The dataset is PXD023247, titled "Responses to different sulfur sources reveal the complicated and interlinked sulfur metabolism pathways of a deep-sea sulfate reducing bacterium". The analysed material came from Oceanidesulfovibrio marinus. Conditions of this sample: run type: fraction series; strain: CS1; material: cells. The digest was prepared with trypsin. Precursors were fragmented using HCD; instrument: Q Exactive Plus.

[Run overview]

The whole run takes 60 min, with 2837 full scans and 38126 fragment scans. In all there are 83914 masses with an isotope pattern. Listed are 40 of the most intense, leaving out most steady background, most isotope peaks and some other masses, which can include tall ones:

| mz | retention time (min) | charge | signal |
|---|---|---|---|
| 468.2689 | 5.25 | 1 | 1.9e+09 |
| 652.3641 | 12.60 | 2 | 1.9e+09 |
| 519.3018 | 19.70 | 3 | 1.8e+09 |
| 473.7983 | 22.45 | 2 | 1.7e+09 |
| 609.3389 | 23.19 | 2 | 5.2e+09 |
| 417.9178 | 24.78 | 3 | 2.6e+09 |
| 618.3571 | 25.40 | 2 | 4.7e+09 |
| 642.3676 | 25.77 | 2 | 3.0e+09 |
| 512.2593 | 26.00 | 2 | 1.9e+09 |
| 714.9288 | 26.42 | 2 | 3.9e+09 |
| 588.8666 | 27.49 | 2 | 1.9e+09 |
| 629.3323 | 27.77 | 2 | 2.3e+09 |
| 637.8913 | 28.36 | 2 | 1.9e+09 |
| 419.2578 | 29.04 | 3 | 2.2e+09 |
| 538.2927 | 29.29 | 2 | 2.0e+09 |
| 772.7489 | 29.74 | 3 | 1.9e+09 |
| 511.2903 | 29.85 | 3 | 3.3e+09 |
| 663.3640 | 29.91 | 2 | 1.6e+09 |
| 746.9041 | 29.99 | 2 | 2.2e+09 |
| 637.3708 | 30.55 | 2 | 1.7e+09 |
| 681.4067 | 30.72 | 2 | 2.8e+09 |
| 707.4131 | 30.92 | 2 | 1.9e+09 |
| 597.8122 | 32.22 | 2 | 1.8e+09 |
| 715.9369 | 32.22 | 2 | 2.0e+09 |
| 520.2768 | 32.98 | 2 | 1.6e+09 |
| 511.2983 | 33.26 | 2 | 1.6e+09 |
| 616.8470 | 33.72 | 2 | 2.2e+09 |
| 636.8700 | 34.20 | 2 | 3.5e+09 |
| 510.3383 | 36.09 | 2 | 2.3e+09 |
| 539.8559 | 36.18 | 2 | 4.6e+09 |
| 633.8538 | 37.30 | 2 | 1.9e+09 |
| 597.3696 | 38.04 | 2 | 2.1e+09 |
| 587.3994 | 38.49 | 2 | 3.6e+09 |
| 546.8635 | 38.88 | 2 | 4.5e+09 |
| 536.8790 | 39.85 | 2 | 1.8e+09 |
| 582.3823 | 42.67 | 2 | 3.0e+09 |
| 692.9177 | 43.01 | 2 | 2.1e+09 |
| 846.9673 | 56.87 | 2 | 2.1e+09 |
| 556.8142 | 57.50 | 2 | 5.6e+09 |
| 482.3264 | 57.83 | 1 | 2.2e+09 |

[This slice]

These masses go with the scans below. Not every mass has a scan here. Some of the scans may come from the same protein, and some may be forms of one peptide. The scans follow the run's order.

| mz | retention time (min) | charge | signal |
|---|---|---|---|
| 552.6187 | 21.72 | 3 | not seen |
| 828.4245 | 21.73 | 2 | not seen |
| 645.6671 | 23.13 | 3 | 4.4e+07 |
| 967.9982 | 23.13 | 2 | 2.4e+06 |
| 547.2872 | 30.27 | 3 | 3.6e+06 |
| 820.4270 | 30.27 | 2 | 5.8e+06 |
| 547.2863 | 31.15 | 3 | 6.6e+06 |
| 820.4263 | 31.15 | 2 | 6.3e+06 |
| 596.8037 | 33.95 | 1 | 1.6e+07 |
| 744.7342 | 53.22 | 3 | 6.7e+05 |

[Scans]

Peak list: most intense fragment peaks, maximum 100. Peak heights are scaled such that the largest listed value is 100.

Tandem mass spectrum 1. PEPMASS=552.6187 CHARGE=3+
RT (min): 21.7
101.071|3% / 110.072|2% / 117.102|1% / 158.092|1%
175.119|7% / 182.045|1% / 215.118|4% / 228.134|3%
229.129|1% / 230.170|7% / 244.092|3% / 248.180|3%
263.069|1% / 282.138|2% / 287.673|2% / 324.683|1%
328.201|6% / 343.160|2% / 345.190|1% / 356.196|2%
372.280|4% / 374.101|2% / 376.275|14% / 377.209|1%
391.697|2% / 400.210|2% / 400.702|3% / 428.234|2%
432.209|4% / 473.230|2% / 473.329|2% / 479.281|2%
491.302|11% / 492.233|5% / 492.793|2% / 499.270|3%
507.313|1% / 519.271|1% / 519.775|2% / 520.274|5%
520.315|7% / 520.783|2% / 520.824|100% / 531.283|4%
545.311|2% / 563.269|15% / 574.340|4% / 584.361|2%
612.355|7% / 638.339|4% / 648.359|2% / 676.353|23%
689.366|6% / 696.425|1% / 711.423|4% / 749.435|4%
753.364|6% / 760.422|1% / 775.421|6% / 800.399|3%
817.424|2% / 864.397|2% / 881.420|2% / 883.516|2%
Proposed sequence: [+229.1629]-M[+15.9949]DAIVQDM[+15.9949]DK[+229.1629] (0.99)
Protein: Uncharacterized protein (E8L03_18490, A0ABX6NJM2)
Labelled peaks:
101.071	immonium Q
230.170	whole tag
343.160	int. VQD
376.275	y(1)
377.209	b(1)
428.234	b(2)-CH4SO
432.209	y(5)-H2O++
491.302	y(2)
492.233	b(2)
499.270	b(3)-CH4SO
531.283	parent-CH4SO+++
563.269	b(3)
574.340	y(3)-CH4SO
612.355	b(4)-CH4SO
638.339	y(3)
648.359	a(4)
676.353	b(4)
689.366	y(4)-CH4SO
711.423	b(5)-CH4SO
753.364	y(4)
775.421	b(5)
817.424	y(5)-CH4SO
864.397	y(5)-NH3
881.420	y(5)

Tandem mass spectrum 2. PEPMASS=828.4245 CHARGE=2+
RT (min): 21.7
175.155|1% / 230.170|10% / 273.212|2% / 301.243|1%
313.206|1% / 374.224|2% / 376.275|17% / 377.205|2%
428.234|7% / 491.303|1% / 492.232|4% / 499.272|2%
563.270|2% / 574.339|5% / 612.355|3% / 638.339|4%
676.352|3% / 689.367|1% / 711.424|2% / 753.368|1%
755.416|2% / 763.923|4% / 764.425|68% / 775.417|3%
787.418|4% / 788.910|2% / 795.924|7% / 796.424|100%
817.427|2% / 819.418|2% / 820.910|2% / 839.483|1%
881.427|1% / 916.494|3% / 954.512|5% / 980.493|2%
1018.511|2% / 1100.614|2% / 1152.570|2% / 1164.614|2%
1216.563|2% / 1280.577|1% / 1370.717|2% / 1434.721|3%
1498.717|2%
The same neutral mass as scan 1, in a different charge state and at about the same time. The peaks in common include scan 1's b(3), b(4), b(5), y(1), y(2), y(3), y(4) and y(5).
Proposed sequence: [+229.1629]-M[+15.9949]DAIVQDM[+15.9949]DK[+229.1629] (0.99)
Protein: Uncharacterized protein (E8L03_18490, A0ABX6NJM2)
Labelled peaks:
230.170	whole tag
376.275	y(1)
377.205	b(1)
428.234	b(2)-CH4SO
491.303	y(2)
492.232	b(2)
499.272	b(3)-CH4SO
563.270	b(3)
574.339	y(3)-CH4SO
612.355	b(4)-CH4SO
638.339	y(3)
676.352	b(4)
689.367	y(4)-CH4SO
711.424	b(5)-CH4SO
753.368	y(4)
775.417	b(5)
796.424	parent-CH4SO++
817.427	y(5)-CH4SO
819.418	parent-H2O++
839.483	b(6)-CH4SO
881.427	y(5)
916.494	y(6)-CH4SO
954.512	b(7)-CH4SO
980.493	y(6)
1018.511	b(7)
1100.614	y(8)-CH4SO
1164.614	y(8)
1280.577	b(9)

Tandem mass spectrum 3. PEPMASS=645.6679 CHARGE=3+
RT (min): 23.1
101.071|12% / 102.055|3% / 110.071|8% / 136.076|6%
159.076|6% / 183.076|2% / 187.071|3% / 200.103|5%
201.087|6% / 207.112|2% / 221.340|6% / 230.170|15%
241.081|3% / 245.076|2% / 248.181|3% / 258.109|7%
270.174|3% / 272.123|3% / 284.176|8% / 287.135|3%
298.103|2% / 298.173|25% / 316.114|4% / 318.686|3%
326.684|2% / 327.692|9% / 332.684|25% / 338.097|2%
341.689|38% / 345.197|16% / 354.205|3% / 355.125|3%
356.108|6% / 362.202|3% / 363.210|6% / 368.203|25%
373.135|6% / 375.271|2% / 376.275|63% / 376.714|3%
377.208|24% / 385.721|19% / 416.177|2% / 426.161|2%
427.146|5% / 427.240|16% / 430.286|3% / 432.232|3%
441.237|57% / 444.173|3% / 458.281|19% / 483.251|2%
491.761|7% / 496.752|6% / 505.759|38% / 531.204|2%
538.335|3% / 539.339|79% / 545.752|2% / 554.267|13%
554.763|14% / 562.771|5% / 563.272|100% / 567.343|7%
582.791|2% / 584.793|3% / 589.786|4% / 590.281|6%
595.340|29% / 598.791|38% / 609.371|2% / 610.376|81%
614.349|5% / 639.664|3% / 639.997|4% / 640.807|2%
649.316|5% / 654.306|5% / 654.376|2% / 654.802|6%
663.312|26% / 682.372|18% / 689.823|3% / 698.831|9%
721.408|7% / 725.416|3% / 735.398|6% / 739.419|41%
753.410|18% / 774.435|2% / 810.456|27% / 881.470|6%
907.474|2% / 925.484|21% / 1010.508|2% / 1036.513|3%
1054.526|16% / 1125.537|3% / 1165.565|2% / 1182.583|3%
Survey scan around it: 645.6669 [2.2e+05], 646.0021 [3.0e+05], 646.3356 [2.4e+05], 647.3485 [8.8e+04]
Proposed sequence: [+229.1629]-DLHSAQEDAEAYK[+229.1629] (0.99)
Protein: Uncharacterized protein (E8L03_18490, A0ABX6NJM2)
Labelled peaks:
101.071	immonium Q
102.055	immonium E
110.071	immonium H
136.076	immonium Y
159.076	int. SA
183.076	int. AE-H2O
187.071	int. DA
200.103	int. AQ
201.087	int. AE
230.170	whole tag
245.076	int. ED
258.109	int. QE
270.174	y(2)++
272.123	int. AEA
287.135	int. SAQ
298.103	int. EDA-H2O
298.173	b(3)++
316.114	int. EDA
332.684	b(4)-H2O++
341.689	b(4)++
345.197	b(1)
355.125	int. QED-H2O
368.203	b(5)-H2O++
373.135	int. QED
376.275	y(1)
377.208	b(5)++
416.177	int. SAQE
430.286	a(2)
432.232	b(6)-H2O++
441.237	b(6)++
444.173	int. AQED
458.281	b(2)
496.752	b(7)-H2O++
505.759	b(7)++
539.339	y(2)
554.267	b(8)-H2O++
554.763	b(8)-NH3++
563.272	b(8)++
567.343	a(3)
582.791	y(8)-H2O++
589.786	b(9)-H2O++
590.281	b(9)-NH3++
595.340	b(3)
598.791	b(9)++
610.376	y(3)
639.664	parent-H2O+++
639.997	parent-NH3+++
654.306	b(10)-H2O++
654.376	a(4)
654.802	b(10)-NH3++
663.312	b(10)++
682.372	b(4)
689.823	b(11)-H2O++
698.831	b(11)++
721.408	y(4)-H2O
725.416	a(5)
735.398	b(5)-H2O
739.419	y(4)
753.410	b(5)
810.456	y(5)
881.470	b(6)
907.474	y(6)-H2O
925.484	y(6)
1010.508	b(7)
1036.513	y(7)-H2O
1054.526	y(7)
1125.537	b(8)
1165.565	y(8)-NH3
1182.583	y(8)

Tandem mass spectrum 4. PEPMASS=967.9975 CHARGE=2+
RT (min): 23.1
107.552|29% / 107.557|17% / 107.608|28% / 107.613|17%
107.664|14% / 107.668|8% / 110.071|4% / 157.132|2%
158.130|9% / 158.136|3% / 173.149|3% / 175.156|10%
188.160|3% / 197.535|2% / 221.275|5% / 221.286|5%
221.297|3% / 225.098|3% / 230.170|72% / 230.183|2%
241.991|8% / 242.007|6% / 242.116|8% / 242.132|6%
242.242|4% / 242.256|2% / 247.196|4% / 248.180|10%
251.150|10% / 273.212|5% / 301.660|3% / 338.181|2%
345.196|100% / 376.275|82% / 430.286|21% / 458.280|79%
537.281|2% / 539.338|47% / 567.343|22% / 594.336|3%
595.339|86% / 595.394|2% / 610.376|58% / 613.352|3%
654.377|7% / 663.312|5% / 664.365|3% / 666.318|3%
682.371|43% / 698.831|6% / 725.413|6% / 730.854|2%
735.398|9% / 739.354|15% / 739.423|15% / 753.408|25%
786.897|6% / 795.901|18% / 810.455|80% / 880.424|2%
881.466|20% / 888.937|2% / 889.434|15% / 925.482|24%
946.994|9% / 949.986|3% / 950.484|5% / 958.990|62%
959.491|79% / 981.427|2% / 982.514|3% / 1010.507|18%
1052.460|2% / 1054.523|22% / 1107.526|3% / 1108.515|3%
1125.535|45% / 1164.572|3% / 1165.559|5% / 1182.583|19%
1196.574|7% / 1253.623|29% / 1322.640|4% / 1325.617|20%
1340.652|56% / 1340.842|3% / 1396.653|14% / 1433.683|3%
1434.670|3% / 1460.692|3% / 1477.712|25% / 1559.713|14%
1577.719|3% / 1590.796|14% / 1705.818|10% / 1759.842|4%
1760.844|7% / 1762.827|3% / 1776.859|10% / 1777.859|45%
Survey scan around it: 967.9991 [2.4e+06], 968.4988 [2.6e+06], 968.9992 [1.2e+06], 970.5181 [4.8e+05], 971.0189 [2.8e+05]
Same neutral mass as scan 3, in a different charge state and at about the same time. Recurring here: that scan's y(1), y(2), y(3), y(4), y(5), y(6), y(7) and y(8).
Proposed sequence: [+229.1629]-DLHSAQEDAEAYK[+229.1629] (0.99)
Protein: Uncharacterized protein (E8L03_18490, A0ABX6NJM2)
Labelled peaks:
110.071	immonium H
225.098	int. HS
230.170	whole tag
251.150	int. LH
338.181	int. LHS
345.196	b(1)
376.275	y(1)
430.286	a(2)
458.280	b(2)
539.338	y(2)
567.343	a(3)
595.339	b(3)
610.376	y(3)
654.377	a(4)
663.312	b(10)++
664.365	b(4)-H2O
682.371	b(4)
698.831	b(11)++
725.413	a(5)
735.398	b(5)-H2O
739.354	y(11)++
739.423	y(4)
753.408	b(5)
786.897	y(12)-H2O++
795.901	y(12)++
810.455	y(5)
881.466	b(6)
925.482	y(6)
958.990	parent-H2O++
959.491	parent-NH3++
982.514	a(7)
1010.507	b(7)
1054.523	y(7)
1107.526	b(8)-H2O
1108.515	b(8)-NH3
1125.535	b(8)
1164.572	y(8)-H2O
1165.559	y(8)-NH3
1182.583	y(8)
1196.574	b(9)
1253.623	y(9)
1322.640	y(10)-H2O
1325.617	b(10)
1340.652	y(10)
1396.653	b(11)
1460.692	y(11)-NH3
1477.712	y(11)
1559.713	b(12)
1590.796	y(12)

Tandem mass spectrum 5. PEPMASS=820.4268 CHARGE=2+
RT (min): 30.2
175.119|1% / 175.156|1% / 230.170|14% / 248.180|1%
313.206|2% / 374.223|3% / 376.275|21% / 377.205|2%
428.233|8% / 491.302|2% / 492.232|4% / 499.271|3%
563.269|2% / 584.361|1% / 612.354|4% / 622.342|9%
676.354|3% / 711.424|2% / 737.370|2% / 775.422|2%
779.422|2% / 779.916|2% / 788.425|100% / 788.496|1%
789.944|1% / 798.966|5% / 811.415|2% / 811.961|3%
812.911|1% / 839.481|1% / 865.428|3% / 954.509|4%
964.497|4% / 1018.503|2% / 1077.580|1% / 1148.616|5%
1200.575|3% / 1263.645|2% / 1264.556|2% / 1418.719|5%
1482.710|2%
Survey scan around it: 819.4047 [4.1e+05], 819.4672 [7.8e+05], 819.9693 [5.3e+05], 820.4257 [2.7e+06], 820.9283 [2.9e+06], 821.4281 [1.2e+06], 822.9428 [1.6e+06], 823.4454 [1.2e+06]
Relative to scan 1, this peptide measures about 16.00 Da lighter. The peaks in common include that scan's b(1), b(2), b(3), b(4), b(5), y(1) and y(2). Moved by the same mass: scan 1's y(3) to 622.342, y(4) to 737.370, y(5) to 865.428.
Proposed sequence: [+229.1629]-M[+15.9949]DAIVQDMDK[+229.1629] (0.99)
Protein: Uncharacterized protein (E8L03_18490, A0ABX6NJM2)
Labelled peaks:
230.170	whole tag
376.275	y(1)
377.205	b(1)
428.233	b(2)-CH4SO
491.302	y(2)
492.232	b(2)
499.271	b(3)-CH4SO
563.269	b(3)
612.354	b(4)-CH4SO
622.342	y(3)
676.354	b(4)
711.424	b(5)-CH4SO
737.370	y(4)
775.422	b(5)
788.425	parent-CH4SO++
811.415	parent-H2O++
839.481	b(6)-CH4SO
865.428	y(5)
954.509	b(7)-CH4SO
964.497	y(6)
1018.503	b(7)
1077.580	y(7)
1148.616	y(8)
1200.575	b(9)-CH4SO
1263.645	y(9)

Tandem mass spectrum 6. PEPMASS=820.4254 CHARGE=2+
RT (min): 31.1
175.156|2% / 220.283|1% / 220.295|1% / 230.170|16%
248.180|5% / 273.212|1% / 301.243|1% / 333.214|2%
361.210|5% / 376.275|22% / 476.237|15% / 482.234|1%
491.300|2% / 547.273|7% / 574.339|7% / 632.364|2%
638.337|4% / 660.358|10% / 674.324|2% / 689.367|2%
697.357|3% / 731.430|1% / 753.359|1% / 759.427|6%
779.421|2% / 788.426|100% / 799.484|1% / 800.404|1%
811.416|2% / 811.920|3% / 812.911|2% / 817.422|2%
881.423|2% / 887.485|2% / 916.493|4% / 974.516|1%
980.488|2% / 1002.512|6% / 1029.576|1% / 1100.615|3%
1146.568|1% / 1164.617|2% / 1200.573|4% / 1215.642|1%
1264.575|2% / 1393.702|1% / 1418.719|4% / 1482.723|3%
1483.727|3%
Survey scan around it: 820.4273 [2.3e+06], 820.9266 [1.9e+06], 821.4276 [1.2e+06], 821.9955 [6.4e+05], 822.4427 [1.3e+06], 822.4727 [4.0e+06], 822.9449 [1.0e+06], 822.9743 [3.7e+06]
Relative to scan 1, this peptide measures about 16.00 Da lighter. Recurring here: that scan's y(1), y(2), y(3), y(4) and y(5). Shifted by that mass: that scan's b(1) to 361.210, b(2) to 476.237, b(3) to 547.273, b(4) to 660.358, b(5) to 759.427.
Proposed sequence: [+229.1629]-MDAIVQDM[+15.9949]DK[+229.1629] (0.99)
Protein: Uncharacterized protein (E8L03_18490, A0ABX6NJM2)
Labelled peaks:
230.170	whole tag
333.214	a(1)
361.210	b(1)
376.275	y(1)
476.237	b(2)
482.234	y(6)-NH3++
491.300	y(2)
547.273	b(3)
574.339	y(3)-CH4SO
632.364	a(4)
638.337	y(3)
660.358	b(4)
689.367	y(4)-CH4SO
731.430	a(5)
753.359	y(4)
759.427	b(5)
788.426	parent-CH4SO++
811.416	parent-H2O++
811.920	parent-H2O++ isotope
817.422	y(5)-CH4SO
881.423	y(5)
887.485	b(6)
916.493	y(6)-CH4SO
974.516	a(7)
980.488	y(6)
1002.512	b(7)
1029.576	y(7)-CH4SO
1100.615	y(8)-CH4SO
1164.617	y(8)
1200.573	b(9)-CH4SO
1215.642	y(9)-CH4SO
1264.575	b(9)

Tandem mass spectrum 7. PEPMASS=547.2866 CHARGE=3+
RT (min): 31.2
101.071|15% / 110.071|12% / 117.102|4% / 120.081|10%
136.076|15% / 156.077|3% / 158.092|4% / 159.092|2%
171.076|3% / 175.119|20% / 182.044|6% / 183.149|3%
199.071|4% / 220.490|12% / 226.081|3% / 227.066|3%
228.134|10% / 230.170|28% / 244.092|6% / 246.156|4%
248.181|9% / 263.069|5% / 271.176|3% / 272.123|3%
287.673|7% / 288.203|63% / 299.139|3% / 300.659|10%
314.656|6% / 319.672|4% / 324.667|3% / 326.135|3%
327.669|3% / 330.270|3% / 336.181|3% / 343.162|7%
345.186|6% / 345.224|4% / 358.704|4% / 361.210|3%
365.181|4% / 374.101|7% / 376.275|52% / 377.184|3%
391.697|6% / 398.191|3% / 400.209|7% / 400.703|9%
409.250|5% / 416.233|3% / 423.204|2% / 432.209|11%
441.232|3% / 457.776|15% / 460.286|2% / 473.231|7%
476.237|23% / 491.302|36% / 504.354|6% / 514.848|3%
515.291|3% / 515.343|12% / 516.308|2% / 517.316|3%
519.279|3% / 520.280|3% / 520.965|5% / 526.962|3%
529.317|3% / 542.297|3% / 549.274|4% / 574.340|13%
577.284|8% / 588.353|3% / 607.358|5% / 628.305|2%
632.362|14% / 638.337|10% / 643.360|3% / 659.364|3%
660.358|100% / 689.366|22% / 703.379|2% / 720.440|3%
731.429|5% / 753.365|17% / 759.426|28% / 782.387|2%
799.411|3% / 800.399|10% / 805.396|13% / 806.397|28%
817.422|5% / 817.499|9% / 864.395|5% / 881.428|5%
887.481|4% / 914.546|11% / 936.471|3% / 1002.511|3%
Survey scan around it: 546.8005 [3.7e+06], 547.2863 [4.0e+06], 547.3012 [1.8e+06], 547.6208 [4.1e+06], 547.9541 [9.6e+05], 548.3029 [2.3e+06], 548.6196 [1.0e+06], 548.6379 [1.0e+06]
Same neutral mass as scan 6, at another charge and at about the same time. Shared peaks include scan 6's b(5), b(6), b(7), y(1), y(2), y(3), y(4) and y(5).
Proposed sequence: [+229.1629]-MDAIVQDM[+15.9949]DK[+229.1629] (0.99)
Protein: Uncharacterized protein (E8L03_18490, A0ABX6NJM2)
Labelled peaks:
101.071	immonium Q
230.170	whole tag
246.156	y(2)++
287.673	y(3)-CH4SO++
319.672	y(3)++
343.162	int. VQD
345.186	y(4)-CH4SO++
361.210	b(1)
376.275	y(1)
377.184	y(4)++
432.209	y(5)-H2O++
476.237	b(2)
491.302	y(2)
519.279	a(3)
574.340	y(3)-CH4SO
632.362	a(4)
638.337	y(3)
660.358	b(4)
689.366	y(4)-CH4SO
731.429	a(5)
753.365	y(4)
759.426	b(5)
817.422	y(5)-CH4SO
864.395	y(5)-NH3
881.428	y(5)
887.481	b(6)
1002.511	b(7)

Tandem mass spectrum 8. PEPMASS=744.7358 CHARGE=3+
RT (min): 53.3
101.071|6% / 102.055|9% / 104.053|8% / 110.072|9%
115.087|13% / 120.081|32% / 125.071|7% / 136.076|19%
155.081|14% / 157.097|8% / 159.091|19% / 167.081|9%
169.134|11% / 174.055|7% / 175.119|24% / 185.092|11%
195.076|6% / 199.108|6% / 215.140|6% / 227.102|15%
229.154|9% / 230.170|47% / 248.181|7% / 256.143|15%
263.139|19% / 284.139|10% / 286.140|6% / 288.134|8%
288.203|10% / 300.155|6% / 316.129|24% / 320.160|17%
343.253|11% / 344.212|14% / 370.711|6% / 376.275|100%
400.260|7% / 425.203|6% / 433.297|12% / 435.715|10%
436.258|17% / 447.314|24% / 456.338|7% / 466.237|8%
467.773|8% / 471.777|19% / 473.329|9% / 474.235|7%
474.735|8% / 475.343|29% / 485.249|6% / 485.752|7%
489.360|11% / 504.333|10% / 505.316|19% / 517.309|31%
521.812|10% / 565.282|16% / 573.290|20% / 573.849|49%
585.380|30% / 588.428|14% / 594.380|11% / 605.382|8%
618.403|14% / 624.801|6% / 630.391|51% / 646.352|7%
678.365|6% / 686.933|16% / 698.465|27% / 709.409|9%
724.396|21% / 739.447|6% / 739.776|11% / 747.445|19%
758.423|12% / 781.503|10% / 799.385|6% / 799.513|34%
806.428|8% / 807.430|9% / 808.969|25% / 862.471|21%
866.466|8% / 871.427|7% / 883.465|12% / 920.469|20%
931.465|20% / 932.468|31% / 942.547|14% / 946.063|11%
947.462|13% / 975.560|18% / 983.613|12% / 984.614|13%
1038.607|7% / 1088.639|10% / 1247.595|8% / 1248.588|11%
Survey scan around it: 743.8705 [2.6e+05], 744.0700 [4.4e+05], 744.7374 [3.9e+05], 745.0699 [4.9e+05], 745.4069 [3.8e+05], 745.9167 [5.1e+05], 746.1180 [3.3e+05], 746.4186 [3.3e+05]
Proposed sequence: [+229.1629]-DPMPEAVDAIN[+0.9840]MQLVK[+229.1629] with an M+2 precursor (0.50); alternatively [+229.1629]-DPMPEAVDAINMQ[+0.9840]LVK[+229.1629] with an M+2 precursor (0.10); alternatively none of these (0.40)
Protein: Uncharacterized protein (E8L03_18490, A0ABX6NJM2), if the peptide is right
Labelled peaks, assuming the first:
101.071	immonium Q
102.055	immonium E
104.053	immonium M
230.170	whole tag
376.275	y(1)
475.343	y(2)
573.290	b(3)
588.428	y(3)
799.385	b(5)

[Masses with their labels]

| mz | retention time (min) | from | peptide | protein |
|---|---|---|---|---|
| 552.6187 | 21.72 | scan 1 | [+229.1629]-M[+15.9949]DAIVQDM[+15.9949]DK[+229.1629] | Uncharacterized protein (A0ABX6NJM2) |
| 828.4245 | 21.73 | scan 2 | [+229.1629]-M[+15.9949]DAIVQDM[+15.9949]DK[+229.1629] | Uncharacterized protein (A0ABX6NJM2) |
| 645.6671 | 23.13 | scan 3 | [+229.1629]-DLHSAQEDAEAYK[+229.1629] | Uncharacterized protein (A0ABX6NJM2) |
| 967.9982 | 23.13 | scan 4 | [+229.1629]-DLHSAQEDAEAYK[+229.1629] | Uncharacterized protein (A0ABX6NJM2) |
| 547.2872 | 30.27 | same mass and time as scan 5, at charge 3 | [+229.1629]-M[+15.9949]DAIVQDMDK[+229.1629] | Uncharacterized protein (A0ABX6NJM2) |
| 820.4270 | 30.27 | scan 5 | [+229.1629]-M[+15.9949]DAIVQDMDK[+229.1629] | Uncharacterized protein (A0ABX6NJM2) |
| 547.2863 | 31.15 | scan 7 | [+229.1629]-MDAIVQDM[+15.9949]DK[+229.1629] | Uncharacterized protein (A0ABX6NJM2) |
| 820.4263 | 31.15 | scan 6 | [+229.1629]-MDAIVQDM[+15.9949]DK[+229.1629] | Uncharacterized protein (A0ABX6NJM2) |
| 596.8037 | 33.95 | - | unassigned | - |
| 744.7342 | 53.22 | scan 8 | [+229.1629]-DPMPEAVDAIN[+0.9840]MQLVK[+229.1629] with an M+2 precursor (only a guess) | Uncharacterized protein (A0ABX6NJM2), if the peptide is right |

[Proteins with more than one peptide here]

- Scans 1, 2, 3, 4, 5, 6 and 7: 2 peptides of Uncharacterized protein (E8L03_18490, A0ABX6NJM2). These scans cover residues 45-57 and 71-80 of its 145 residues. Scan 8 may belong here too.